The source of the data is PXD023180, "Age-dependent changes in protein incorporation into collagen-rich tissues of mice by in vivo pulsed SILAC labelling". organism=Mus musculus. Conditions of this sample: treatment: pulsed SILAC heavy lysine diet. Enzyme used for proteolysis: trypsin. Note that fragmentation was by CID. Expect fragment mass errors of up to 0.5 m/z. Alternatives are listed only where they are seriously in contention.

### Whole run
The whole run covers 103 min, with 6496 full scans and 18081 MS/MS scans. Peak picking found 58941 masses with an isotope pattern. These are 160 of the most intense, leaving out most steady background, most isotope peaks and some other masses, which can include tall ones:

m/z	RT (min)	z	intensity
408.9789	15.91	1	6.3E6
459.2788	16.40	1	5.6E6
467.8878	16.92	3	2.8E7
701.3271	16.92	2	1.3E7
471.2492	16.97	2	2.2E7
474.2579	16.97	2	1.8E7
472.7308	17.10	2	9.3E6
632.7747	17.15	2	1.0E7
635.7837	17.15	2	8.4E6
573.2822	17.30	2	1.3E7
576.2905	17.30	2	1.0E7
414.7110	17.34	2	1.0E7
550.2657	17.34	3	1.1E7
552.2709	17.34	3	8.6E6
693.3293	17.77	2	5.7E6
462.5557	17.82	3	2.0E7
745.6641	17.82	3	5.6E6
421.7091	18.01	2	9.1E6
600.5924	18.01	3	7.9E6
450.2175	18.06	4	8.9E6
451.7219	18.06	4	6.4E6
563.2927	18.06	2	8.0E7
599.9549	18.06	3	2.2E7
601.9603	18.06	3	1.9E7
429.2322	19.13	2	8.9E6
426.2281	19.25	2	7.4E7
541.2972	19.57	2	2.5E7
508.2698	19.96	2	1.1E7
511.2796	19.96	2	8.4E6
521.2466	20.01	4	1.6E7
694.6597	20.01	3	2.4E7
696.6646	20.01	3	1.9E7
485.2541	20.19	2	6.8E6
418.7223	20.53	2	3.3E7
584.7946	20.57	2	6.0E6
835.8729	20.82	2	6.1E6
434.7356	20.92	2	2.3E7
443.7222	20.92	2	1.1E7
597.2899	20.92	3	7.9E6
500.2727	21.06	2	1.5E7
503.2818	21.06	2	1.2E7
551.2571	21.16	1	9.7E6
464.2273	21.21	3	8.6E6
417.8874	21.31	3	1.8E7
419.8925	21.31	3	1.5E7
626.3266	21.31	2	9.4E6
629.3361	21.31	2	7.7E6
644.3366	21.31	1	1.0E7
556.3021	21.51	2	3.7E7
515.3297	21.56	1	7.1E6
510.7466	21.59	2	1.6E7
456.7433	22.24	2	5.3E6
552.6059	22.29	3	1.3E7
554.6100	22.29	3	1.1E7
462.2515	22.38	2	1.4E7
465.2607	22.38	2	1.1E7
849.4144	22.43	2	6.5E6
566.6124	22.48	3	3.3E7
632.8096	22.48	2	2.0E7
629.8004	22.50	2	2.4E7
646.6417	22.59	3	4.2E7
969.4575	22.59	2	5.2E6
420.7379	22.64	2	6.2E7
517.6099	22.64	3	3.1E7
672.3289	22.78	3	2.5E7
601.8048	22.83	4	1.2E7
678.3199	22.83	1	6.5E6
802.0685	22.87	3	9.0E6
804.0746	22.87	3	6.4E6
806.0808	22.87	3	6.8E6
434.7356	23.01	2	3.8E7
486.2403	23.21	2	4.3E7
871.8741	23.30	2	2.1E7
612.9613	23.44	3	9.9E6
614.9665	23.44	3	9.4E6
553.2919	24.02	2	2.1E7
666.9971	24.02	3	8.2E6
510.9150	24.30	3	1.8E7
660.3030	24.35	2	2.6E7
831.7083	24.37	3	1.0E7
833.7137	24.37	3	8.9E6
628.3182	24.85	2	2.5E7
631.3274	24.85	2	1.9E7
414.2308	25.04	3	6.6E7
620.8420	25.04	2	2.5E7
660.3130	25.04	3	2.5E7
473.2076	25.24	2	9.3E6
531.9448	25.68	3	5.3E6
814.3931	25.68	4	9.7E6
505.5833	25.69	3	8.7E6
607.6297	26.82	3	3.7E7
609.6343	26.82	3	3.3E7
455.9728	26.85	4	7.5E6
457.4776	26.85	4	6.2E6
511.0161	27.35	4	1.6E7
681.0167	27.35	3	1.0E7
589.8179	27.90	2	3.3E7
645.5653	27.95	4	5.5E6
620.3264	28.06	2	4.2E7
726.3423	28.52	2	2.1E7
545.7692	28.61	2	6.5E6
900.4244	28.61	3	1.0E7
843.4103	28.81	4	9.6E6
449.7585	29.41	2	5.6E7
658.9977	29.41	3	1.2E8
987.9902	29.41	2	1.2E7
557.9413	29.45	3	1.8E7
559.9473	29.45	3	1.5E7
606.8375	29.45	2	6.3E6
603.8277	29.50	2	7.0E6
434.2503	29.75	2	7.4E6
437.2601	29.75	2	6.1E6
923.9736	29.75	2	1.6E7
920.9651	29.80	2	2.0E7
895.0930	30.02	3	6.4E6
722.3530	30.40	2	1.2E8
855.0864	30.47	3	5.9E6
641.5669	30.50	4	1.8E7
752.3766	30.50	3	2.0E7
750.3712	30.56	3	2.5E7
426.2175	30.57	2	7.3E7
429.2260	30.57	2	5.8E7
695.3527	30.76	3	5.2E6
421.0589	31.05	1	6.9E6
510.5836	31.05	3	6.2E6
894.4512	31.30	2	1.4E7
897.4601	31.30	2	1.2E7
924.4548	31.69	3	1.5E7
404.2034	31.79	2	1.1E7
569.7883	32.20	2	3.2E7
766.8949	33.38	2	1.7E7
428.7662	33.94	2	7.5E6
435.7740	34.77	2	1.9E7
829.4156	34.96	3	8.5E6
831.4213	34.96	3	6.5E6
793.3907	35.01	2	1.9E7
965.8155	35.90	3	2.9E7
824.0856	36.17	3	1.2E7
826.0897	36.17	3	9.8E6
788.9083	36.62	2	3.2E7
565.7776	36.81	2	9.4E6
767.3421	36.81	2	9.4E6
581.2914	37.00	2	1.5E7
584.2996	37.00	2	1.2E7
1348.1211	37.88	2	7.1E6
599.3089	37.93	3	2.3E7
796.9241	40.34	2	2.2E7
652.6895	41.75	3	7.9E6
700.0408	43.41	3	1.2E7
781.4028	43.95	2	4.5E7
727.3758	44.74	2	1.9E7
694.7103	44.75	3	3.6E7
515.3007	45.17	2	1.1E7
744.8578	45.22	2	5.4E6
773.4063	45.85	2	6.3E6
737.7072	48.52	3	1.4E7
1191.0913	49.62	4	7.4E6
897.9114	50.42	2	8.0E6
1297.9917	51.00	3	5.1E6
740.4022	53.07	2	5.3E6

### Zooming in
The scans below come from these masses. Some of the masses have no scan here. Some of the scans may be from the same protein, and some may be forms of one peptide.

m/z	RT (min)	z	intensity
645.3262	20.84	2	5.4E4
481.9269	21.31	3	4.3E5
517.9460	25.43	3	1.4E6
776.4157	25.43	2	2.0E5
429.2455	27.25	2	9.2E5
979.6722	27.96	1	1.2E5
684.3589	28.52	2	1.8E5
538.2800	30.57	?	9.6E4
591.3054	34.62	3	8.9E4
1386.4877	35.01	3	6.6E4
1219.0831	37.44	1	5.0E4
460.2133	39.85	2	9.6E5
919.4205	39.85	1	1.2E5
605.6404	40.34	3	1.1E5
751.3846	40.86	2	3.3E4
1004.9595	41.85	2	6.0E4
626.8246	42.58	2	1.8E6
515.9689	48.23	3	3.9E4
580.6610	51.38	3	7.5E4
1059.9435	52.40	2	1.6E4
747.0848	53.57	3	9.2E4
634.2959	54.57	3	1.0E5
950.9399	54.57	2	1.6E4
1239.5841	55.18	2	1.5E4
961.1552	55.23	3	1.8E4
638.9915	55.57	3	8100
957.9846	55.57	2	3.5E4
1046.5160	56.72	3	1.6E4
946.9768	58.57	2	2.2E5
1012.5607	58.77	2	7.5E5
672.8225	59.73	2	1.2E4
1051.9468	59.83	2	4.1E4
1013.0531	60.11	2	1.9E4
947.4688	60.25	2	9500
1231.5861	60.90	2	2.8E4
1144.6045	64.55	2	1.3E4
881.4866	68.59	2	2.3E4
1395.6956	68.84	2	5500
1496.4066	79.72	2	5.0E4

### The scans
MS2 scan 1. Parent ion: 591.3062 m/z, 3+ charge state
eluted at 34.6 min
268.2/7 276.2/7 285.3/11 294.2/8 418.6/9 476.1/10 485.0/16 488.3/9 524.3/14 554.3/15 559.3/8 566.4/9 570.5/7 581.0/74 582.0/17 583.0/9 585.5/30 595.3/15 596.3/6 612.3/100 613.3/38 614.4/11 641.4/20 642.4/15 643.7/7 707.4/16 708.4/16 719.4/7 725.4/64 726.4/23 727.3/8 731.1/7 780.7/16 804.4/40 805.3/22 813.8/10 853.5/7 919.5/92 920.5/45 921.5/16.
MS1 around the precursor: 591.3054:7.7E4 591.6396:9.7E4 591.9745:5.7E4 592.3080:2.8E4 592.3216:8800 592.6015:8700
Sequence: QRPTEIKDYSPYFK (0.99)
From: Keratin, type I cytoskeletal 14 (Krt14, Q61781) (or a close relative)
Identified fragments: 294.2 = y2; 554.3 = y4; 641.4 = y5; 804.4 = y6; 919.5 = y7; 524.3 = y8++; 581.0 = y9++; 285.3 = b2; 612.3 = b5; 725.4 = b6; 853.5 = b7; 485.0 = b8++; 566.4 = b9++; 276.2 = y2-H2O; 268.2 = b2-NH3; 595.3 = b5-NH3; 707.4 = b6-H2O; 708.4 = b6-NH3; 731.1 = b12-H2O++; 585.5 = precursor-H2O+++; 596.3 = b5-NH3 iso1; 613.3 = b5 iso1; 726.4 = b6 iso1; 805.3 = y6 iso1; 920.5 = y7 iso1

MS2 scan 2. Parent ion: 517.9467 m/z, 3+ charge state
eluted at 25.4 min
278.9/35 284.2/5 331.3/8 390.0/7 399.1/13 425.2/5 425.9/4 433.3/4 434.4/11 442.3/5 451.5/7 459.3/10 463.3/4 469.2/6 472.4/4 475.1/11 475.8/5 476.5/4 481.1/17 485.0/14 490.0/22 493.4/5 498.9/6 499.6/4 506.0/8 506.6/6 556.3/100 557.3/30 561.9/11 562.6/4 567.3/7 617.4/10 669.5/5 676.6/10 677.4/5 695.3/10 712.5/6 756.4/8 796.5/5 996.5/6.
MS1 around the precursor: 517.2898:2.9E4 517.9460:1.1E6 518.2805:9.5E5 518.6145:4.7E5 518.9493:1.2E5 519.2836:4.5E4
Sequence: (+42.01)-SATQHKTSLPQGVR (0.99)
From: Galectin (Lgals7, Q9CRB1)
Identified fragments: 331.3 = y3; 459.3 = y4; 556.3 = y5; 278.9 = y5++; 669.5 = y6; 756.4 = y7; 493.4 = y9++; 561.9 = y10++; 676.6 = y12++; 475.1 = y13+++; 567.3 = b5; 695.3 = b6; 796.5 = b7; 399.1 = b7++; 996.5 = b9; 498.9 = b9++; 433.3 = b8-H2O++; 490.0 = b9-H2O++; 557.3 = y5 iso1

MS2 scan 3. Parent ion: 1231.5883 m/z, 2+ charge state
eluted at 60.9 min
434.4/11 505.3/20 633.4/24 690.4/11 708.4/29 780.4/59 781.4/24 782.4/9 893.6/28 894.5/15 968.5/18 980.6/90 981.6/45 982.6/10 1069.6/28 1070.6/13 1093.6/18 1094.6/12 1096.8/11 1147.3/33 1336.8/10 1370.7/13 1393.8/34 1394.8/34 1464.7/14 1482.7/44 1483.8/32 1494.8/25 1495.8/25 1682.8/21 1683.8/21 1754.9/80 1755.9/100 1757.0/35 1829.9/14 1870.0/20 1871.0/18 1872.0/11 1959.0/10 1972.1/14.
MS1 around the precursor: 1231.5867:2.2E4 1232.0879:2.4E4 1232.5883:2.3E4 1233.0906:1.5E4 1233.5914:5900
Sequence: AVTGYTDPYTGDQISLFQAMQR (0.99)
From: Epiplakin (Eppk1, Q8R0W0)
Identified fragments: 434.4 = y3; 505.3 = y4; 633.4 = y5; 780.4 = y6; 893.6 = y7; 980.6 = y8; 1093.6 = y9; 1336.8 = y11; 1393.8 = y12; 1494.8 = y13; 1754.9 = y15; 1870.0 = y16; 708.4 = b7; 968.5 = b9; 1069.6 = b10; 1482.7 = b14; 1682.8 = b16; 1829.9 = b17; 690.4 = b7-H2O; 1464.7 = b14-H2O; 781.4 = y6 iso1; 894.5 = y7 iso1; 981.6 = y8 iso1; 1070.6 = b10 iso1; 1094.6 = y9 iso1; 1394.8 = y12 iso1; 1483.8 = b14 iso1; 1495.8 = y13 iso1; 1683.8 = b16 iso1; 1755.9 = y15 iso1; 1871.0 = y16 iso1

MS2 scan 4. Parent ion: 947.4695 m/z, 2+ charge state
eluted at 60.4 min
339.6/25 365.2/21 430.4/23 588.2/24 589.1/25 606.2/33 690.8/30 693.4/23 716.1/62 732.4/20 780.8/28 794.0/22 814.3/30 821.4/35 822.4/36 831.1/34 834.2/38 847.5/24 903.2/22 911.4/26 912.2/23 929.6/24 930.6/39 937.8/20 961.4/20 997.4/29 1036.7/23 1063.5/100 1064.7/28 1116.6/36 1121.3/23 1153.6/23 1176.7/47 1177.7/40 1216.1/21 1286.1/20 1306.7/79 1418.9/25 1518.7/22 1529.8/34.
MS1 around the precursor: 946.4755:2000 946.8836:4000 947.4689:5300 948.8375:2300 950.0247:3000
Sequence: TMQNLEIELQ(+0.98)SQLSMK (0.40); else TMQ(+0.98)NLEIELQSQLSMK (0.30); else TMQN(+0.98)LEIELQSQLSMK (0.20)
These differ only in where the modification sits.
From: Keratin, type I cytoskeletal 14 (Krt14, Q61781) (or a close relative)
Identified fragments (best match): 365.2 = y3; 606.2 = y5; 693.4 = y6; 822.4 = y7; 1177.7 = y10; 1306.7 = y11; 588.2 = b5; 1529.8 = b13

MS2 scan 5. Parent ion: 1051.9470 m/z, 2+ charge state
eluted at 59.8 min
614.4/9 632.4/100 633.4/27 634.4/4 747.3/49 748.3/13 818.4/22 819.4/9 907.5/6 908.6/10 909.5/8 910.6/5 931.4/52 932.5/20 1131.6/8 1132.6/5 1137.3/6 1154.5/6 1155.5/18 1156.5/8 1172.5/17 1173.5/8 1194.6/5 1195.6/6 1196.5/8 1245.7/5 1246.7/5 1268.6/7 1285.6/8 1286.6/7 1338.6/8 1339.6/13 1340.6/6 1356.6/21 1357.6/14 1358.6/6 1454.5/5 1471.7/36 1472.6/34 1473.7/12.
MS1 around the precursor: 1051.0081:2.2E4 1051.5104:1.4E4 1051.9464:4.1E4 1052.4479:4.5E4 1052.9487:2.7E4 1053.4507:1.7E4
Sequence: GYFDEDMNSILADPGDDTK (0.90)
From: Epiplakin (Eppk1, Q8R0W0)
Identified fragments: 632.4 = y6; 747.3 = y7; 818.4 = y8; 931.4 = y9; 1131.6 = y11; 1245.7 = y12; 1172.5 = b10; 1285.6 = b11; 1356.6 = b12; 1471.7 = b13; 1154.5 = b10-H2O; 1155.5 = b10-NH3; 1268.6 = b11-NH3; 1338.6 = b12-H2O; 1339.6 = b12-NH3; 1454.5 = b13-NH3; 614.4 = y6-H2O or y12-H2O++; 633.4 = y6 iso1; 748.3 = y7 iso1; 819.4 = y8 iso1; 932.5 = y9 iso1; 1132.6 = y11 iso1; 1156.5 = b10-NH3 iso1; 1173.5 = b10 iso1; 1246.7 = y12 iso1; 1286.6 = b11 iso1; 1340.6 = b12-NH3 iso1; 1357.6 = b12 iso1; 1472.6 = b13 iso1

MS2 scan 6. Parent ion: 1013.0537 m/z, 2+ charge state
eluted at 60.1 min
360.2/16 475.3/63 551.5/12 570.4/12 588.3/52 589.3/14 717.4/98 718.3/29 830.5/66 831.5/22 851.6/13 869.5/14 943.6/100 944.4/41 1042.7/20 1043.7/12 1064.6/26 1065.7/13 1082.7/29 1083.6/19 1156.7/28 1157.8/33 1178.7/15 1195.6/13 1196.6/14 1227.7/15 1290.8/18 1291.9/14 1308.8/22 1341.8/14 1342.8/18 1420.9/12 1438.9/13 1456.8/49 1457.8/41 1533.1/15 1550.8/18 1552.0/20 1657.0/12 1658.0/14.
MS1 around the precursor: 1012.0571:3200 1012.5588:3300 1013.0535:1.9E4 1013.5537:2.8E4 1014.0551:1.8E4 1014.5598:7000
Sequence: ILAATVDNANVLLQ(+0.98)IDNAR (0.98)
From: Keratin, type I cytoskeletal 14 (Krt14, Q61781) (or a close relative)
Identified fragments: 360.2 = y3; 475.3 = y4; 588.3 = y5; 717.4 = y6; 830.5 = y7; 943.6 = y8; 1042.7 = y9; 1156.7 = y10; 1227.7 = y11; 1341.8 = y12; 1456.8 = y13; 1657.0 = y15; 869.5 = b9; 1082.7 = b11; 1195.6 = b12; 1308.8 = b13; 1550.8 = b15; 551.5 = b6-H2O; 1064.6 = b11-H2O; 1178.7 = b12-NH3; 1290.8 = b13-H2O; 1420.9 = b14-NH3; 589.3 = y5 iso1; 718.3 = y6 iso1; 831.5 = y7 iso1; 944.4 = y8 iso1; 1043.7 = y9 iso1; 1065.7 = b11-H2O iso1; 1083.6 = b11 iso1; 1291.9 = b13-H2O iso1; 1457.8 = y13 iso1; 1552.0 = b15 iso1; 1658.0 = y15 iso1

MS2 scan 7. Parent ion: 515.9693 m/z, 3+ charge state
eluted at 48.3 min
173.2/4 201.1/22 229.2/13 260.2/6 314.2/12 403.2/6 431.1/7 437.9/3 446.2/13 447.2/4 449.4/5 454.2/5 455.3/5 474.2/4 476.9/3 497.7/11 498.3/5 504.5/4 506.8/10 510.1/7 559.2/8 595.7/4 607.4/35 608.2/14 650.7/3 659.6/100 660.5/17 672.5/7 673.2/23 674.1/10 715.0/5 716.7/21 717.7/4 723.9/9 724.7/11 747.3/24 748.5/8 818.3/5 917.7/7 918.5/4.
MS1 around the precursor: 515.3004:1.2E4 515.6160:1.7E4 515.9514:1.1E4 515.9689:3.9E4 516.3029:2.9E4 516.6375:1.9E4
Sequence: VESLQEEIAFLK(+6.02)K(+6.02) (0.40)
From: Vimentin (Vim, P20152), if the peptide is right
Identified fragments: 431.1 = y7++; 559.2 = y9++; 659.6 = y11++; 723.9 = y12++; 229.2 = b2; 715.0 = y12-H2O++; 201.1 = a2; 510.1 = precursor-H2O+++

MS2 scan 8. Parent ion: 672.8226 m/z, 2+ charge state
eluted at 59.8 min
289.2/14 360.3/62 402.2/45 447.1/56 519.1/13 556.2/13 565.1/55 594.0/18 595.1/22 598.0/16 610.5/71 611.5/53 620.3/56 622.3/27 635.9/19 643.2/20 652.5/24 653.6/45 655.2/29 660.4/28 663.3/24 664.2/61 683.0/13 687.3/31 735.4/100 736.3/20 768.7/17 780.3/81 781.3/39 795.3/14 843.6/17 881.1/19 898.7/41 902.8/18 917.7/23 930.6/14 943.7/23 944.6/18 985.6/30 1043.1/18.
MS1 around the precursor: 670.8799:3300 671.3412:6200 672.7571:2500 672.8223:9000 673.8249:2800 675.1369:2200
Sequence: (+43.01)-MNLYGIYSGQR (0.90)
From: Tenascin XB (Tnxb, A0A5F8MPH8)
Identified fragments: 360.3 = y3; 447.1 = y4; 610.5 = y5; 780.3 = y7; 943.7 = y8; 289.2 = b2; 402.2 = b3; 565.1 = b4; 622.3 = b5; 735.4 = b6; 898.7 = b7; 985.6 = b8; 664.2 = precursor-H2O++; 736.3 = b6 iso1; 781.3 = y7 iso1

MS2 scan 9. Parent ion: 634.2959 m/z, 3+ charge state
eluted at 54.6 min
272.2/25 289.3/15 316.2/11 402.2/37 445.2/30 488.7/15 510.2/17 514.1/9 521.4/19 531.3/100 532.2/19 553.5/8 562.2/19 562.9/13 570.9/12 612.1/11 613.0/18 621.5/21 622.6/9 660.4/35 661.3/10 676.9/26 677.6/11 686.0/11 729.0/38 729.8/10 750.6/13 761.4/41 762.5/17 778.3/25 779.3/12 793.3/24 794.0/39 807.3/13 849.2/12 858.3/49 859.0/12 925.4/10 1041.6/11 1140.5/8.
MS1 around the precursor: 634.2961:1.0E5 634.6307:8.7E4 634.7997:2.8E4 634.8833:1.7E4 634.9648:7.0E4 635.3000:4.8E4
Sequence: DAEEWFFSKTEELNR (0.99)
From: Keratin, type I cytoskeletal 14 (Krt14, Q61781) (or a close relative)
Identified fragments: 289.3 = y2; 402.2 = y3; 531.3 = y4; 660.4 = y5; 761.4 = y6; 488.7 = y8++; 729.0 = y11++; 793.3 = y12++; 858.3 = y13++; 316.2 = b3; 445.2 = b4; 778.3 = b6; 925.4 = b7; 1140.5 = b9; 570.9 = b9++; 621.5 = b10++; 686.0 = b11++; 750.6 = b12++; 807.3 = b13++; 272.2 = y2-NH3; 553.5 = y9-H2O++; 676.9 = b11-H2O++; 532.2 = y4 iso1; 661.3 = y5 iso1; 762.5 = y6 iso1; 779.3 = b6 iso1

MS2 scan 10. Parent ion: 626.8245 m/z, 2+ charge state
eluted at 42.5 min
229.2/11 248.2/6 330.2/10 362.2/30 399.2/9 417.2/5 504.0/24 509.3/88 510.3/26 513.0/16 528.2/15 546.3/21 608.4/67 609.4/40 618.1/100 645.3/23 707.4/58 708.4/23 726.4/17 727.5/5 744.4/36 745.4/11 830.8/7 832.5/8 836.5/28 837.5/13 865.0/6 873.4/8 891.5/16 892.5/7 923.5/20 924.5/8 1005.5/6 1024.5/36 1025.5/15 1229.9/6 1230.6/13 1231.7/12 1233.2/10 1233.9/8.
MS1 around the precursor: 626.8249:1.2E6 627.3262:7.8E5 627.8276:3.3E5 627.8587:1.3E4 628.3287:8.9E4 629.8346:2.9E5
Sequence: LDTSEVVFNTK (0.99)
From: Galectin (Lgals7, Q9CRB1)
Identified fragments: 248.2 = y2; 362.2 = y3; 509.3 = y4; 608.4 = y5; 707.4 = y6; 836.5 = y7; 923.5 = y8; 1024.5 = y9; 513.0 = y9++; 229.2 = b2; 330.2 = b3; 417.2 = b4; 546.3 = b5; 645.3 = b6; 744.4 = b7; 891.5 = b8; 1005.5 = b9; 504.0 = y9-H2O++; 399.2 = b4-H2O; 528.2 = b5-H2O; 726.4 = b7-H2O; 873.4 = b8-H2O; 618.1 = precursor-H2O++; 510.3 = y4 iso1; 708.4 = y6 iso1; 727.5 = b7-H2O iso1; 745.4 = b7 iso1; 837.5 = y7 iso1; 892.5 = b8 iso1; 924.5 = y8 iso1; 1025.5 = y9 iso1

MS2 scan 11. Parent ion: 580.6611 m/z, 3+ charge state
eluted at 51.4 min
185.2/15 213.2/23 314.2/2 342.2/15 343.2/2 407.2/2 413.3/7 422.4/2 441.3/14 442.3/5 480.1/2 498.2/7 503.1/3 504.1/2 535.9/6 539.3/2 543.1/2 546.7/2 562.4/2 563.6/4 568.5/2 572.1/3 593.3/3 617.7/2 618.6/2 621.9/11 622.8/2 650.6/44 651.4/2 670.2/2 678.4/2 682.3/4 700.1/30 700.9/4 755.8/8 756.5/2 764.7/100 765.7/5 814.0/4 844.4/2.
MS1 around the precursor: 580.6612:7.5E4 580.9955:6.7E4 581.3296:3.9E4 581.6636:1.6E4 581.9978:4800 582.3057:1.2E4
Sequence: LVEVGGDVQLHSVKIF (0.99)
From: Galectin (Lgals7, Q9CRB1)
Identified fragments: 535.9 = y9++; 621.9 = y11++; 650.6 = y12++; 700.1 = y13++; 764.7 = y14++; 814.0 = y15++; 213.2 = b2; 342.2 = b3; 441.3 = b4; 498.2 = b5; 185.2 = a2; 442.3 = b4 iso1

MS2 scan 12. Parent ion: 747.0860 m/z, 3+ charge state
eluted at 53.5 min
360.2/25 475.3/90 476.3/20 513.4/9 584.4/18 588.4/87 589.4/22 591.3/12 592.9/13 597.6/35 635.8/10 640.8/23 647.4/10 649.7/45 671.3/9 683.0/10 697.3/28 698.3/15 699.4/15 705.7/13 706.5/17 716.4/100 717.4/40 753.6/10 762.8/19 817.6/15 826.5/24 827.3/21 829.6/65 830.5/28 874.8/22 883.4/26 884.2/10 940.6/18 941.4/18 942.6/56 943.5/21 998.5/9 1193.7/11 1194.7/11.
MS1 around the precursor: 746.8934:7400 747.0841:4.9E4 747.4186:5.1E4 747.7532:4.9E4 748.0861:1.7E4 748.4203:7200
Compared with scan 6, this peptide measures about 214.14 Da heavier. The peaks in common include that scan's y3, y4 and y5.
Sequence: SKILAATVDNANVLLQIDNAR (0.90)
From: Keratin, type I cytoskeletal 14 (Krt14, Q61781) (or a close relative)
Identified fragments: 360.2 = y3; 475.3 = y4; 588.4 = y5; 716.4 = y6; 829.6 = y7; 942.6 = y8; 671.3 = y12++; 513.4 = b5; 584.4 = b6; 649.7 = b13++; 762.8 = b15++; 826.5 = b16++; 883.4 = b17++; 940.6 = b18++; 699.4 = y6-NH3; 753.6 = b15-H2O++; 817.6 = b16-H2O++; 640.8 = b13-NH3++ or b13-H2O++; 476.3 = y4 iso1; 589.4 = y5 iso1; 717.4 = y6 iso1; 830.5 = y7 iso1; 943.5 = y8 iso1

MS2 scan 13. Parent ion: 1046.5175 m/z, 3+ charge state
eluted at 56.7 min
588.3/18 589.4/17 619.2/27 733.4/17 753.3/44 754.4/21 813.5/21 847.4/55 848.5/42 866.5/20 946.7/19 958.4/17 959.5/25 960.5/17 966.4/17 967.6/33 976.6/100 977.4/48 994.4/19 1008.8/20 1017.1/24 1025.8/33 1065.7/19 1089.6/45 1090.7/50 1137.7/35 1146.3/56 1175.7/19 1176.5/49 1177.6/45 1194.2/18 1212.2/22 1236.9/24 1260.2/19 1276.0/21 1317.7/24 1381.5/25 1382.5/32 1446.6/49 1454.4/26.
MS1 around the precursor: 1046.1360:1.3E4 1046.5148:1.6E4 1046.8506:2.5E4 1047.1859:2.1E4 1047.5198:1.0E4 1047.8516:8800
Sequence: TMQNLEIELQSQLSM(+15.99)KASLENNLEETK (0.80); else TM(+15.99)QNLEIELQSQLSMKASLENNLEETK (0.10)
These differ only in where the modification sits.
From: Keratin, type I cytoskeletal 14 (Krt14, Q61781) (or a close relative)
Identified fragments (best match): 619.2 = y5; 733.4 = y6; 847.4 = y7; 976.6 = y8; 1089.6 = y9; 1176.5 = y10; 1276.0 = y22++; 588.3 = b5; 959.5 = b8; 1146.3 = b20++; 1260.2 = b22++; 1381.5 = b24++; 958.4 = y8-H2O; 813.5 = b7-NH3; 1194.2 = b21-H2O++; 960.5 = b8 iso1; 977.4 = y8 iso1; 1177.6 = y10 iso1

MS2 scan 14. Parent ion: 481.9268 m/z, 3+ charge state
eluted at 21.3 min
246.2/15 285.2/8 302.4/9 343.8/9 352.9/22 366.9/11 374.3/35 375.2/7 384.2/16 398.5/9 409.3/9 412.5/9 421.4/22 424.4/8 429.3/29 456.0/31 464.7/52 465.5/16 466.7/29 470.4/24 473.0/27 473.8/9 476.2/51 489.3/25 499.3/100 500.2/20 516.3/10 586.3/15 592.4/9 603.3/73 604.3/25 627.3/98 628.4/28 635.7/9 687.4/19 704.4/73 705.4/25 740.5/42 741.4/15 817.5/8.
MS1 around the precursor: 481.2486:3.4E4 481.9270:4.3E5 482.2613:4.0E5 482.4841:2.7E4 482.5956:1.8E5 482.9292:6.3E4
Sequence: RQVDQLTNDKAR (0.99)
From: Vimentin (Vim, P20152)
Identified fragments: 246.2 = y2; 374.3 = y3; 489.3 = y4; 603.3 = y5; 302.4 = y5++; 704.4 = y6; 352.9 = y6++; 817.5 = y7; 409.3 = y7++; 285.2 = b2; 384.2 = b3; 499.3 = b4; 627.3 = b5; 740.5 = b6; 421.4 = b7++; 586.3 = y5-NH3; 687.4 = y6-NH3; 343.8 = y6-H2O++; 476.2 = precursor-H2O+++; 375.2 = y3 iso1; 500.2 = b4 iso1; 604.3 = y5 iso1; 628.4 = b5 iso1; 705.4 = y6 iso1; 741.4 = b6 iso1

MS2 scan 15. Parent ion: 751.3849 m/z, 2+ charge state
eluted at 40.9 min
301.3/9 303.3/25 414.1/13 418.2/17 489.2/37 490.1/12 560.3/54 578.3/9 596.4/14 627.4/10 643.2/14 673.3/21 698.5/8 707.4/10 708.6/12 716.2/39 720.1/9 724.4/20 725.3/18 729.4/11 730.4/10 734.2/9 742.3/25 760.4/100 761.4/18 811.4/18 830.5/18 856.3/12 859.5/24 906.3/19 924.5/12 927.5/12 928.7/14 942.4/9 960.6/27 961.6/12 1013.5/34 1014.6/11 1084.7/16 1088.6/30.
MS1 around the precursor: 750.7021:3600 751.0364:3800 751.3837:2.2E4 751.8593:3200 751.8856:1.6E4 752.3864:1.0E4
Sequence: DGQLQTVSLAADQR (0.99)
From: Tenascin XB (Tnxb, A0A5F8MPH8)
Identified fragments: 303.3 = y2; 418.2 = y3; 489.2 = y4; 560.3 = y5; 673.3 = y6; 760.4 = y7; 859.5 = y8; 960.6 = y9; 1088.6 = y10; 414.1 = b4; 643.2 = b6; 742.3 = b7; 942.4 = b9; 1013.5 = b10; 724.4 = b7-H2O; 811.4 = b8-H2O; 924.5 = b9-H2O; 490.1 = y4 iso1; 761.4 = y7 iso1; 961.6 = y9 iso1; 1014.6 = b10 iso1

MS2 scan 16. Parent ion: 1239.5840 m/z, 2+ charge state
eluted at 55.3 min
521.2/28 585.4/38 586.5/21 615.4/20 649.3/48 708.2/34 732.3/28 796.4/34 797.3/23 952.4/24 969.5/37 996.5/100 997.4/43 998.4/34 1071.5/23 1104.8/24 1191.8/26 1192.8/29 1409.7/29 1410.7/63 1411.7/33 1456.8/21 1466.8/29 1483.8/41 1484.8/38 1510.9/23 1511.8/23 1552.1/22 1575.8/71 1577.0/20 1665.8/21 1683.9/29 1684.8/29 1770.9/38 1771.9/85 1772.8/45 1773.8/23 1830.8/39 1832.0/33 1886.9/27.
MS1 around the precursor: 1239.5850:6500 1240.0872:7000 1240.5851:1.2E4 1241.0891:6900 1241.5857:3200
Compared with scan 3, the neutral mass is about 15.99 Da heavier. Recurring here: scan 3's b7. Moved by the same mass: scan 3's y4 to 521.2, y5 to 649.3, y6 to 796.4, y8 to 996.5, y12 to 1409.7.
Sequence: AVTGYTDPYTGDQISLFQAM(+15.99)QR (0.90)
From: Epiplakin (Eppk1, Q8R0W0)
Identified fragments: 521.2 = y4; 649.3 = y5; 796.4 = y6; 996.5 = y8; 1409.7 = y12; 1510.9 = y13; 1770.9 = y15; 708.2 = b7; 1665.8 = b16-NH3; 797.3 = y6 iso1; 997.4 = y8 iso1; 1511.8 = y13 iso1

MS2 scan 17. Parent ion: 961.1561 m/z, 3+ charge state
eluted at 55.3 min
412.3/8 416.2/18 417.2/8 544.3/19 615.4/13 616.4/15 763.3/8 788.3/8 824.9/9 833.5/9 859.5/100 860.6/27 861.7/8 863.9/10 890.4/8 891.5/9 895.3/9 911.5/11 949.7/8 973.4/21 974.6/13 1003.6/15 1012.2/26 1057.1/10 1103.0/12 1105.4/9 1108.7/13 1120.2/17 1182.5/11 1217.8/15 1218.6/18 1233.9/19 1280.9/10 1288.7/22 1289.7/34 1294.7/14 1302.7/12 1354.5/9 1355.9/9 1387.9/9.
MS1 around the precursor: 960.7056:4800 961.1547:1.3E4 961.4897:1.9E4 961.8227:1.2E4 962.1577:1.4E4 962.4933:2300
Sequence: LYKVSNGAGSMSVSLVADENPFAQGALR (0.99)
From: Gelsolin (Gsn, P13020)
Identified fragments: 416.2 = y4; 544.3 = y5; 615.4 = y6; 859.5 = y8; 973.4 = y9; 1217.8 = y11; 1288.7 = y12; 1387.9 = y13; 833.5 = b8; 1108.7 = b11; 1294.7 = b13; 1012.2 = b20++; 1233.9 = b24++; 1354.5 = b27++; 949.7 = a10; 890.4 = b9 or b18++; 860.6 = y8 iso1; 974.6 = y9 iso1

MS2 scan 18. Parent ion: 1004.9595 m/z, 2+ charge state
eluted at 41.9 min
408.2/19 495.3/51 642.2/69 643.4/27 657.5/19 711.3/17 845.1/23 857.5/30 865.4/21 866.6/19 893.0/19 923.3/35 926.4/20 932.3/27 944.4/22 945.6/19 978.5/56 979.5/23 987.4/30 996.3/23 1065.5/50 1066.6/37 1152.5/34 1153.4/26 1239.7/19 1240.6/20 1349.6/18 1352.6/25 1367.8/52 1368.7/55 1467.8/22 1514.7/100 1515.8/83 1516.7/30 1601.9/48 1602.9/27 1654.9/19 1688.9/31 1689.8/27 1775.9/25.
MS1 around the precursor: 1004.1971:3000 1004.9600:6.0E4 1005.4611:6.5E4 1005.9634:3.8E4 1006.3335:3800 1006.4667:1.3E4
Sequence: LLEGEDAHLSSSQFSSSSQ (0.99)
From: Keratin, type I cytoskeletal 14 (Krt14, Q61781) (or a close relative)
Identified fragments: 408.2 = y4; 495.3 = y5; 642.2 = y6; 857.5 = y8; 944.4 = y9; 1352.6 = y13; 1467.8 = y14; 657.5 = b6; 865.4 = b8; 978.5 = b9; 1065.5 = b10; 1152.5 = b11; 1239.7 = b12; 1367.8 = b13; 1514.7 = b14; 1601.9 = b15; 1688.9 = b16; 845.1 = b16++; 1775.9 = b17; 926.4 = y9-H2O; 711.3 = b7-NH3; 1349.6 = b13-H2O; 996.3 = precursor-H2O++; 979.5 = b9 iso1; 1066.6 = b10 iso1; 1153.4 = b11 iso1; 1368.7 = b13 iso1; 1515.8 = b14 iso1; 1602.9 = b15 iso1; 1689.8 = b16 iso1

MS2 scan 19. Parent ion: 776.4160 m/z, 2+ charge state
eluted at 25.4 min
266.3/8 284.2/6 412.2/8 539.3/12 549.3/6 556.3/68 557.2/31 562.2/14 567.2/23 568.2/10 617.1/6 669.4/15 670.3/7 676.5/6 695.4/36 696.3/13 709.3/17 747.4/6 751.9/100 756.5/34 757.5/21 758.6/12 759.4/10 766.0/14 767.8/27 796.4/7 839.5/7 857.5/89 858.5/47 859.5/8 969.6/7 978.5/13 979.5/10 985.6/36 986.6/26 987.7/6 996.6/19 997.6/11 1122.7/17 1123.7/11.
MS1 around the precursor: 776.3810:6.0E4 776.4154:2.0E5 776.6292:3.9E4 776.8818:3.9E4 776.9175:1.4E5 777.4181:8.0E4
Same neutral mass as scan 2, at another charge and at about the same time. Recurring here: that scan's b6, b7, b9, y5, y6, y7, y10++ and y12++.
Sequence: (+42.01)-SATQHKTSLPQGVR (0.99)
From: Galectin (Lgals7, Q9CRB1)
Identified fragments: 556.3 = y5; 669.4 = y6; 756.5 = y7; 857.5 = y8; 985.6 = y9; 1122.7 = y10; 562.2 = y10++; 676.5 = y12++; 567.2 = b5; 695.4 = b6; 796.4 = b7; 996.6 = b9; 839.5 = y8-H2O; 617.1 = y11-H2O++; 284.2 = b3-H2O; 412.2 = b4-H2O; 549.3 = b5-H2O; 978.5 = b9-H2O; 539.3 = a5 or y5-NH3; 557.2 = y5 iso1; 568.2 = b5 iso1; 670.3 = y6 iso1; 696.3 = b6 iso1; 757.5 = y7 iso1; 858.5 = y8 iso1; 986.6 = y9 iso1; 997.6 = b9 iso1; 1123.7 = y10 iso1

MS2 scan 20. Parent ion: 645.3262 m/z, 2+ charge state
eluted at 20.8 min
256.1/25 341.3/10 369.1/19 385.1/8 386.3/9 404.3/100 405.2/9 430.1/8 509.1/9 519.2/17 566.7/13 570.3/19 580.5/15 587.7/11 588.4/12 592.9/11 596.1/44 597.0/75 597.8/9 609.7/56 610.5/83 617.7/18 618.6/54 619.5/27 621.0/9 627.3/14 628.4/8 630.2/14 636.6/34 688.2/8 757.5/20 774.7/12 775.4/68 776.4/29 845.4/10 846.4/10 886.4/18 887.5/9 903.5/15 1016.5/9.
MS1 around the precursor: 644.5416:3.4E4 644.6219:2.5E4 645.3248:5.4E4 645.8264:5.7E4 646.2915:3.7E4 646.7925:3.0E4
Sequence: DASLKQQDTGAR (0.99)
From: Epiplakin (Eppk1, Q8R0W0)
Identified fragments: 404.3 = y4; 519.2 = y5; 775.4 = y7; 903.5 = y8; 1016.5 = y9; 886.4 = b8; 256.1 = b3-H2O; 386.3 = y4-H2O or b7++; 636.6 = precursor-H2O++; 405.2 = y4 iso1; 776.4 = y7 iso1; 887.5 = b8 iso1

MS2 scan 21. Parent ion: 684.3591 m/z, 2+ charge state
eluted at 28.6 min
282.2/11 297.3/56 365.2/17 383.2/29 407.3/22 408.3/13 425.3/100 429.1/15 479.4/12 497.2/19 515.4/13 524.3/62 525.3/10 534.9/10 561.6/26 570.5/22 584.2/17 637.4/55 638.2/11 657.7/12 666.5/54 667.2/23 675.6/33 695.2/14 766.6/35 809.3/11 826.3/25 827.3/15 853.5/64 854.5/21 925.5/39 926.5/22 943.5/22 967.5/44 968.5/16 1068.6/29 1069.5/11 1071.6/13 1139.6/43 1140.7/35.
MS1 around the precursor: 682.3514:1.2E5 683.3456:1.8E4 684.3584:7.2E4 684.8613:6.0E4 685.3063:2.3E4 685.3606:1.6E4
Sequence: EVATNSELVQSGK(+6.02) (0.99)
From: Keratin, type I cytoskeletal 14 (Krt14, Q61781) (or a close relative)
Identified fragments: 297.3 = y3; 425.3 = y4; 524.3 = y5; 637.4 = y6; 766.6 = y7; 853.5 = y8; 967.5 = y9; 1068.6 = y10; 534.9 = y10++; 1139.6 = y11; 570.5 = y11++; 515.4 = b5; 943.5 = b9; 1071.6 = b10; 407.3 = y4-H2O; 282.2 = b3-H2O; 383.2 = b4-H2O; 497.2 = b5-H2O; 584.2 = b6-H2O; 826.3 = b8-H2O; 925.5 = b9-H2O; 675.6 = precursor-H2O++; 525.3 = y5 iso1; 638.2 = y6 iso1; 827.3 = b8-H2O iso1; 854.5 = y8 iso1; 968.5 = y9 iso1; 1069.5 = y10 iso1; 1140.7 = y11 iso1

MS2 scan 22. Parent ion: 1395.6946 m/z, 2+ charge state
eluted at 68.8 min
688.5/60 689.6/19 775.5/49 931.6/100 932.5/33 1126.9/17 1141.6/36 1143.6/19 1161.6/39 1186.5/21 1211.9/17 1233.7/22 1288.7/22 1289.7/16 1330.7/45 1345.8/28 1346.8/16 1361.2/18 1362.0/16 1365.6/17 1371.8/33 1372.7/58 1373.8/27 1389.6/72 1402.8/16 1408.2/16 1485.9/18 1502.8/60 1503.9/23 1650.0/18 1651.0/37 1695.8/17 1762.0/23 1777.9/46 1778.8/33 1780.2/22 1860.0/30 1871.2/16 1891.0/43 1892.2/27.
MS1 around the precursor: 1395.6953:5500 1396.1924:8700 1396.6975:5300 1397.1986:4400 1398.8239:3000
Sequence: APGPVDAYEIQFIPMTEGVSPPFTAR (0.90)
From: Tenascin XB (Tnxb, A0A5F8MPH8)
Identified fragments: 688.5 = y6; 775.5 = y7; 931.6 = y9; 1161.6 = y11; 1389.6 = y13; 1502.8 = y14; 1650.0 = y15; 1777.9 = y16; 1891.0 = y17; 1141.6 = b11; 1288.7 = b12; 1860.0 = b17; 1143.6 = y11-H2O; 1372.7 = y13-NH3; 1485.9 = y14-NH3; 689.6 = y6 iso1; 932.5 = y9 iso1; 1289.7 = b12 iso1; 1373.8 = y13-NH3 iso1; 1503.9 = y14 iso1; 1778.8 = y16 iso1; 1892.2 = y17 iso1

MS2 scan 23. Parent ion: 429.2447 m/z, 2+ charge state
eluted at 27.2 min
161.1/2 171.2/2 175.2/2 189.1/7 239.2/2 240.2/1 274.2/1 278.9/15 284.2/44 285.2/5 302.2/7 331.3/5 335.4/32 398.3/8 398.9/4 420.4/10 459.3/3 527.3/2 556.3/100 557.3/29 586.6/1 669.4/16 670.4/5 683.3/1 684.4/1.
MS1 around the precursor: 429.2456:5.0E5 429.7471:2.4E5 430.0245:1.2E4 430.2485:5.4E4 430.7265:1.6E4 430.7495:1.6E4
Compared with scan 19, the neutral mass is about 694.34 Da lighter. Recurring here: scan 19's y5 and y6. Moved by the same mass: scan 19's b9 to 302.2 (b3 here).
Sequence: TSLPQGVR (0.99)
From: Galectin (Lgals7, Q9CRB1)
Identified fragments: 175.2 = y1; 331.3 = y3; 459.3 = y4; 556.3 = y5; 278.9 = y5++; 669.4 = y6; 335.4 = y6++; 189.1 = b2; 302.2 = b3; 527.3 = b5; 284.2 = b3-H2O; 161.1 = a2; 420.4 = precursor-H2O++; 557.3 = y5 iso1; 670.4 = y6 iso1

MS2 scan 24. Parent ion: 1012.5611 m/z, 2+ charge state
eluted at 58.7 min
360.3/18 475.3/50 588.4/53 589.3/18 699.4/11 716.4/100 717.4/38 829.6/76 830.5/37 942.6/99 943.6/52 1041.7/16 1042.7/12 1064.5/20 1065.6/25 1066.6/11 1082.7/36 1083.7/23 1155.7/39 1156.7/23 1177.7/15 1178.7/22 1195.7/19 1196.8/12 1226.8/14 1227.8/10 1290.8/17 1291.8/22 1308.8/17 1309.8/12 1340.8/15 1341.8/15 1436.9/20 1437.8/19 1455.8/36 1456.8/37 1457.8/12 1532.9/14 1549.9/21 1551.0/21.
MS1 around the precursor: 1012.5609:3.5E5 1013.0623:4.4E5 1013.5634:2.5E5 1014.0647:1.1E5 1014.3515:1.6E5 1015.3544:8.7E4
Compared with scan 6, the neutral mass is about 0.99 Da lighter. Shared peaks include scan 6's b11, b12, b13, y3, y4 and y5.
Sequence: ILAATVDNANVLLQIDNAR (0.99)
From: Keratin, type I cytoskeletal 14 (Krt14, Q61781) (or a close relative)
Identified fragments: 360.3 = y3; 475.3 = y4; 588.4 = y5; 716.4 = y6; 829.6 = y7; 942.6 = y8; 1041.7 = y9; 1155.7 = y10; 1226.8 = y11; 1340.8 = y12; 1455.8 = y13; 1082.7 = b11; 1195.7 = b12; 1308.8 = b13; 1436.9 = b14; 1549.9 = b15; 699.4 = y6-NH3; 1064.5 = b11-H2O; 1065.6 = b11-NH3; 1177.7 = b12-H2O; 1178.7 = b12-NH3; 1290.8 = b13-H2O; 1291.8 = b13-NH3; 1532.9 = b15-NH3; 589.3 = y5 iso1; 717.4 = y6 iso1; 830.5 = y7 iso1; 943.6 = y8 iso1; 1042.7 = y9 iso1; 1066.6 = b11-NH3 iso1; 1083.7 = b11 iso1; 1156.7 = y10 iso1; 1196.8 = b12 iso1; 1227.8 = y11 iso1; 1309.8 = b13 iso1; 1341.8 = y12 iso1; 1456.8 = y13 iso1; 1551.0 = b15 iso1

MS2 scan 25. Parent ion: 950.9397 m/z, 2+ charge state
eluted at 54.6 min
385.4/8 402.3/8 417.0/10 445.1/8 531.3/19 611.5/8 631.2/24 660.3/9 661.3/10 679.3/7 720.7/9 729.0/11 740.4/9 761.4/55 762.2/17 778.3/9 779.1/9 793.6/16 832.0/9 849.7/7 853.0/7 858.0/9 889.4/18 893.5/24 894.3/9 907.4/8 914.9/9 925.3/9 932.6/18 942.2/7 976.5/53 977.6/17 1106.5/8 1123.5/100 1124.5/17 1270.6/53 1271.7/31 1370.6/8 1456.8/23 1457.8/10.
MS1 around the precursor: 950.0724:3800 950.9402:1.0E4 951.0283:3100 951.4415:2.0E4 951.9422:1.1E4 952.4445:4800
The same neutral mass as scan 9, in a different charge state and at about the same time. Shared peaks include that scan's b7, y3, y4, y5, y6, y11++, y12++ and y13++.
Sequence: DAEEWFFSKTEELNR (0.99)
From: Keratin, type I cytoskeletal 14 (Krt14, Q61781) (or a close relative)
Identified fragments: 402.3 = y3; 531.3 = y4; 660.3 = y5; 761.4 = y6; 889.4 = y7; 976.5 = y8; 1123.5 = y9; 1270.6 = y10; 1456.8 = y11; 729.0 = y11++; 793.6 = y12++; 858.0 = y13++; 893.5 = y14++; 445.1 = b4; 631.2 = b5; 778.3 = b6; 925.3 = b7; 1370.6 = b11; 1106.5 = y9-NH3; 907.4 = b7-H2O; 417.0 = a4; 762.2 = y6 iso1; 977.6 = y8 iso1; 1124.5 = y9 iso1; 1271.7 = y10 iso1; 1457.8 = y11 iso1

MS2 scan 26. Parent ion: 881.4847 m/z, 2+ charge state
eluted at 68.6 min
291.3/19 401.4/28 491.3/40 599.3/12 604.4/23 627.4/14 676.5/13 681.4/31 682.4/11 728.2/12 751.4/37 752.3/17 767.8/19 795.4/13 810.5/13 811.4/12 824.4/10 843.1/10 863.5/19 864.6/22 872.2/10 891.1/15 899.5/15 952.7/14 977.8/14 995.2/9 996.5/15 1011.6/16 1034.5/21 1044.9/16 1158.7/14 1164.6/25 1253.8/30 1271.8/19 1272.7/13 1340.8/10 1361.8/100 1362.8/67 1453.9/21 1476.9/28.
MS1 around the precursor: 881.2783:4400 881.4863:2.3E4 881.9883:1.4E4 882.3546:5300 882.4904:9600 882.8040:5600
Sequence: ATIDPETGLLFLSLSKG (0.99)
From: Epiplakin (Eppk1, Q8R0W0)
Identified fragments: 291.3 = y3; 491.3 = y5; 604.4 = y6; 751.4 = y7; 864.6 = y8; 977.8 = y9; 1034.5 = y10; 1361.8 = y13; 681.4 = y13++; 1476.9 = y14; 795.4 = y15++; 401.4 = b4; 627.4 = b6; 728.2 = b7; 1011.6 = b10; 1158.7 = b11; 1271.8 = b12; 1253.8 = b12-H2O; 1340.8 = b13-H2O; 1453.9 = b14-H2O; 599.3 = a6; 752.3 = y7 iso1; 1272.7 = b12 iso1; 1362.8 = y13 iso1

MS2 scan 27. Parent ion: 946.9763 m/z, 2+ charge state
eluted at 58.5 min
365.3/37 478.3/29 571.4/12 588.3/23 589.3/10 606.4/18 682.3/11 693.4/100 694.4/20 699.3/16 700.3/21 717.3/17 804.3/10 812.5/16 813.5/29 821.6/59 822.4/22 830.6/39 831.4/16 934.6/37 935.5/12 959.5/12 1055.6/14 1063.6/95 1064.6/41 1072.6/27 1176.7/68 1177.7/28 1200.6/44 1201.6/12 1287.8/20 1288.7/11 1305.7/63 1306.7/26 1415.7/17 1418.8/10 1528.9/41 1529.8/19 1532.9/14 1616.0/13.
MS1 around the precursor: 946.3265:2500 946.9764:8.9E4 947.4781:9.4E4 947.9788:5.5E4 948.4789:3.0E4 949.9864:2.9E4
Sequence: TMQNLEIELQSQLSMK (0.99)
From: Keratin, type I cytoskeletal 14 (Krt14, Q61781) (or a close relative)
Identified fragments: 365.3 = y3; 478.3 = y4; 606.4 = y5; 693.4 = y6; 821.6 = y7; 934.6 = y8; 1063.6 = y9; 1176.7 = y10; 1305.7 = y11; 1418.8 = y12; 1532.9 = y13; 588.3 = b5; 717.3 = b6; 830.6 = b7; 959.5 = b8; 1072.6 = b9; 1200.6 = b10; 1287.8 = b11; 1415.7 = b12; 1528.9 = b13; 1616.0 = b14; 571.4 = b5-NH3; 699.3 = b6-H2O; 700.3 = b6-NH3; 812.5 = b7-H2O; 813.5 = b7-NH3; 1055.6 = b9-NH3; 694.4 = y6 iso1; 822.4 = y7 iso1; 831.4 = b7 iso1; 935.5 = y8 iso1; 1064.6 = y9 iso1; 1177.7 = y10 iso1; 1201.6 = b10 iso1; 1306.7 = y11 iso1; 1529.8 = b13 iso1

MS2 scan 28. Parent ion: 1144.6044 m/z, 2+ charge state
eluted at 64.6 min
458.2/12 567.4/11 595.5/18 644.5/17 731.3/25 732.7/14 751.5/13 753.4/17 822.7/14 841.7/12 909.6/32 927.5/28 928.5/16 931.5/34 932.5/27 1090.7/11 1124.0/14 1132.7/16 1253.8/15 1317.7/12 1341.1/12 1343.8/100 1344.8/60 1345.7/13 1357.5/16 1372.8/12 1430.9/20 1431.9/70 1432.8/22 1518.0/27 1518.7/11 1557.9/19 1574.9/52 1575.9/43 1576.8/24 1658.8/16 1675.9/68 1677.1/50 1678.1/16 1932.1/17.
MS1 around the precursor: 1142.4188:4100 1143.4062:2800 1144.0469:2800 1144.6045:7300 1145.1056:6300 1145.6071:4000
Sequence: LGELTVTGSSPDSLSLSWTIPK (0.90)
From: Tenascin XB (Tnxb, A0A5F8MPH8)
Identified fragments: 644.5 = y5; 931.5 = y8; 1343.8 = y12; 1430.9 = y13; 1518.0 = y14; 1574.9 = y15; 1675.9 = y16; 1557.9 = b16; 1932.1 = b19; 595.5 = b6-H2O; 753.4 = b8-H2O; 927.5 = b10-H2O; 928.5 = b10-H2O iso1; 1344.8 = y12 iso1; 1575.9 = y15 iso1; 1677.1 = y16 iso1

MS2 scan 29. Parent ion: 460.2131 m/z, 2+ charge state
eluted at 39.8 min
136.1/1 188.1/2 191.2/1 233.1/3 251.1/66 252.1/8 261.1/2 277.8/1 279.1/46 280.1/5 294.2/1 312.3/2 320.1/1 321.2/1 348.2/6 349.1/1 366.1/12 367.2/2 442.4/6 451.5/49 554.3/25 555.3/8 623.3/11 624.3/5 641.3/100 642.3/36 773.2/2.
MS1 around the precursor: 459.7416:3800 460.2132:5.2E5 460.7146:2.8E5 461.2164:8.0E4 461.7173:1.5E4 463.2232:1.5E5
Relative to scan 1, this peptide measures about 852.49 Da lighter. Recurring here: scan 1's y2, y4 and y5.
Sequence: DYSPYFK (0.95)
From: Keratin, type I cytoskeletal 14 (Krt14, Q61781) (or a close relative)
Identified fragments: 294.2 = y2; 554.3 = y4; 641.3 = y5; 279.1 = b2; 366.1 = b3; 623.3 = y5-H2O; 312.3 = y5-H2O++; 348.2 = b3-H2O; 251.1 = a2; 451.5 = precursor-H2O++; 367.2 = b3 iso1; 555.3 = y4 iso1; 642.3 = y5 iso1

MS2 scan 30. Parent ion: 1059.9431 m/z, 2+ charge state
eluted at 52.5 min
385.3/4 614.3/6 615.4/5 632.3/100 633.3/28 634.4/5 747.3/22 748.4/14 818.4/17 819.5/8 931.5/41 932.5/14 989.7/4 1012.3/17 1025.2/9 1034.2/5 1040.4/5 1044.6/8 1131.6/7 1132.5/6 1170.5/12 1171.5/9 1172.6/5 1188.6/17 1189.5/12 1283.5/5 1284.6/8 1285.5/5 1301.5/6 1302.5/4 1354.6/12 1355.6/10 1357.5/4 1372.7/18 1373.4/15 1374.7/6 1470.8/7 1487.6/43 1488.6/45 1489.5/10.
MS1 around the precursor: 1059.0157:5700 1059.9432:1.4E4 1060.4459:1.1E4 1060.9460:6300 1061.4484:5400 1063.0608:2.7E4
Relative to scan 5, the neutral mass is about 15.99 Da heavier. Shared peaks include scan 5's y6, y7, y8, y9 and y11. Moved by the same mass: scan 5's b10 to 1188.6, b11 to 1301.5, b12 to 1372.7, b13 to 1487.6.
Sequence: GYFDEDM(+15.99)NSILADPGDDTK (0.90)
From: Epiplakin (Eppk1, Q8R0W0)
Identified fragments: 632.3 = y6; 747.3 = y7; 818.4 = y8; 931.5 = y9; 1044.6 = y10; 1131.6 = y11; 1188.6 = b10; 1301.5 = b11; 1372.7 = b12; 1487.6 = b13; 614.3 = y6-H2O; 1374.7 = y13-H2O; 1170.5 = b10-H2O; 1283.5 = b11-H2O; 1284.6 = b11-NH3; 1354.6 = b12-H2O; 633.3 = y6 iso1; 748.4 = y7 iso1; 819.5 = y8 iso1; 932.5 = y9 iso1; 1132.5 = y11 iso1; 1189.5 = b10 iso1; 1285.5 = b11-NH3 iso1; 1302.5 = b11 iso1; 1488.6 = b13 iso1

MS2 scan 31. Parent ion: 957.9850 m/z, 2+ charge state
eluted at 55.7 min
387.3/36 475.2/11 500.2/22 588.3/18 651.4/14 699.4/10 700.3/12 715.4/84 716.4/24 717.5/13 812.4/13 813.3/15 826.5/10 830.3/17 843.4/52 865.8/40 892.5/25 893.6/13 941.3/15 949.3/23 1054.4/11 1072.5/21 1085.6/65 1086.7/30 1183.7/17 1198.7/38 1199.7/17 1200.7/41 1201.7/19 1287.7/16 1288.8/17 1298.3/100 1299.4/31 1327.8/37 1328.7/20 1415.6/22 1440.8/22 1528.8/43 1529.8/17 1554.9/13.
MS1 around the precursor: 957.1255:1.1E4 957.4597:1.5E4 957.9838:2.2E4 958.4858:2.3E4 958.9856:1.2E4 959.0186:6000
Against scan 27, the neutral mass is about 22.02 Da heavier. Recurring here: that scan's b5, b7, b9, b10, b11, b12 and b13. Shifted by that mass: that scan's y3 to 387.3, y4 to 500.2, y6 to 715.4, y7 to 843.4, y9 to 1085.6.
Sequence: TMQNLEIELQSQLSM(+15.99)K(+6.02) (0.99)
From: Keratin, type I cytoskeletal 14 (Krt14, Q61781) (or a close relative)
Identified fragments: 387.3 = y3; 500.2 = y4; 715.4 = y6; 843.4 = y7; 1085.6 = y9; 1198.7 = y10; 1327.8 = y11; 1440.8 = y12; 1554.9 = y13; 475.2 = b4; 588.3 = b5; 830.3 = b7; 1072.5 = b9; 1200.7 = b10; 1287.7 = b11; 1415.6 = b12; 1528.8 = b13; 826.5 = y7-NH3; 699.4 = b6-H2O; 700.3 = b6-NH3; 812.4 = b7-H2O; 813.3 = b7-NH3; 1183.7 = b10-NH3; 949.3 = precursor-H2O++; 716.4 = y6 iso1; 1086.7 = y9 iso1; 1199.7 = y10 iso1; 1201.7 = b10 iso1; 1328.7 = y11 iso1; 1529.8 = b13 iso1

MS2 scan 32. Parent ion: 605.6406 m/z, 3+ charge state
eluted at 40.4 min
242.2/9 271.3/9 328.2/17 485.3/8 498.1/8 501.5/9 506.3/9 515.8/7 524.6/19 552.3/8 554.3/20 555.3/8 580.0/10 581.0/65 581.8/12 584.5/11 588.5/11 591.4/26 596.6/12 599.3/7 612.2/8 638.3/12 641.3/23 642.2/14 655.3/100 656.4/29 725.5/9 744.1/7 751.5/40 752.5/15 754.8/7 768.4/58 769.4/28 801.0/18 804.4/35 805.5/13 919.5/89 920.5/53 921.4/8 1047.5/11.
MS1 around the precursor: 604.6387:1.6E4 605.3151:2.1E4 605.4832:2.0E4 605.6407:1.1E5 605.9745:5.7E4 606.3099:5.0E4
Compared with scan 1, this peptide measures about 43.00 Da heavier. The peaks in common include that scan's y4, y5, y6, y7, y8++ and y9++. Moved by the same mass, divided by the ion's charge: that scan's b5 to 655.3, b6 to 768.4, b8++ to 506.3.
Sequence: (+43.01)-QRPTEIKDYSPYFK (0.80)
From: Keratin, type I cytoskeletal 14 (Krt14, Q61781) (or a close relative), if the peptide is right
Identified fragments: 554.3 = y4; 641.3 = y5; 804.4 = y6; 919.5 = y7; 1047.5 = y8; 524.6 = y8++; 581.0 = y9++; 655.3 = b5; 768.4 = b6; 506.3 = b8++; 638.3 = b5-NH3; 328.2 = b2 or b5++; 555.3 = y4 iso1; 656.4 = b5 iso1; 769.4 = b6 iso1; 805.5 = y6 iso1; 920.5 = y7 iso1

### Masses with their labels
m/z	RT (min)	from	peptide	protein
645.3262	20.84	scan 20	DASLKQQDTGAR	Eppk1
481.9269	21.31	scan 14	RQVDQLTNDKAR	Vim
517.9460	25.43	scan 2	(+42.01)-SATQHKTSLPQGVR	Lgals7
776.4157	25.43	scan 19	(+42.01)-SATQHKTSLPQGVR	Lgals7
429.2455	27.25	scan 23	TSLPQGVR	Lgals7
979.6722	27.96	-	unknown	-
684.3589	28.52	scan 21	EVATNSELVQSGK(+6.02)	Krt14 (or a close relative)
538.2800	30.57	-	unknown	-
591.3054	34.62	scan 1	QRPTEIKDYSPYFK	Krt14 (or a close relative)
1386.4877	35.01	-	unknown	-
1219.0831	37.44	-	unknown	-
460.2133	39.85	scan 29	DYSPYFK	Krt14 (or a close relative)
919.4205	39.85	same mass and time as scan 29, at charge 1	DYSPYFK	Krt14 (or a close relative)
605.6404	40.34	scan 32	(+43.01)-QRPTEIKDYSPYFK (uncertain)	Krt14 (or a close relative), if the peptide is right
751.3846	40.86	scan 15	DGQLQTVSLAADQR	Tnxb
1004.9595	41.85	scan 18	LLEGEDAHLSSSQFSSSSQ	Krt14 (or a close relative)
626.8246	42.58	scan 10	LDTSEVVFNTK	Lgals7
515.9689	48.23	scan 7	VESLQEEIAFLK(+6.02)K(+6.02) (only a guess)	Vim, if the peptide is right
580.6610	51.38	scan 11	LVEVGGDVQLHSVKIF	Lgals7
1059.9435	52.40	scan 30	GYFDEDM(+15.99)NSILADPGDDTK	Eppk1
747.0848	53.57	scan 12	SKILAATVDNANVLLQIDNAR	Krt14 (or a close relative)
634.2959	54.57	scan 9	DAEEWFFSKTEELNR	Krt14 (or a close relative)
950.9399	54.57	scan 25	DAEEWFFSKTEELNR	Krt14 (or a close relative)
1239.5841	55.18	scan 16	AVTGYTDPYTGDQISLFQAM(+15.99)QR	Eppk1
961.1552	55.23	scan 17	LYKVSNGAGSMSVSLVADENPFAQGALR	Gsn
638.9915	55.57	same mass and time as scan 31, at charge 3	TMQNLEIELQSQLSM(+15.99)K(+6.02)	Krt14 (or a close relative)
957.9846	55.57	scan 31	TMQNLEIELQSQLSM(+15.99)K(+6.02)	Krt14 (or a close relative)
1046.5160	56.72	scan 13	TMQNLEIELQSQLSM(+15.99)KASLENNLEETK (site uncertain)	Krt14 (or a close relative)
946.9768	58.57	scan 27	TMQNLEIELQSQLSMK	Krt14 (or a close relative)
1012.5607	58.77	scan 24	ILAATVDNANVLLQIDNAR	Krt14 (or a close relative)
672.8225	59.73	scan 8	(+43.01)-MNLYGIYSGQR	Tnxb
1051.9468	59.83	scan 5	GYFDEDMNSILADPGDDTK	Eppk1
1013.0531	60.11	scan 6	ILAATVDNANVLLQ(+0.98)IDNAR	Krt14 (or a close relative)
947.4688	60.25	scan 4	TMQNLEIELQ(+0.98)SQLSMK (site uncertain)	Krt14 (or a close relative)
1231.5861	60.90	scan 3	AVTGYTDPYTGDQISLFQAMQR	Eppk1
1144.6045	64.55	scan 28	LGELTVTGSSPDSLSLSWTIPK	Tnxb
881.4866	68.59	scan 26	ATIDPETGLLFLSLSKG	Eppk1
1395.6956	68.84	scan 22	APGPVDAYEIQFIPMTEGVSPPFTAR	Tnxb
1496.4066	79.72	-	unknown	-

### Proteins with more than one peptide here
- Scans 1, 4, 6, 9, 12, 13, 18, 21, 24, 25, 27, 29 and 31: 9 peptides of Keratin, type I cytoskeletal 14 (Krt14, Q61781). These scans cover residues 160-173, 180-200, 307-334, 343-369 and 424-442 of its 484 residues. 3 of the peptides could also come from a close relative. Scan 32 may belong here too.
- Scans 2, 10, 11, 19 and 23: 4 peptides of Galectin (Lgals7, Q9CRB1). These scans cover residues 2-15, 55-65 and 121-136 of its 136 residues.
- Scans 3, 5, 16, 20, 26 and 30: 4 peptides of Epiplakin (Eppk1, Q8R0W0). These scans cover residues 2314-2335, 2374-2392, 2590-2601 and 6532-6548 of its 6548 residues.
- Scans 8, 15, 22 and 28: 4 peptides of Tenascin XB (Tnxb, A0A5F8MPH8). These scans cover residues 759-784, 2582-2592, 2633-2654 and 3603-3616 of its 4356 residues.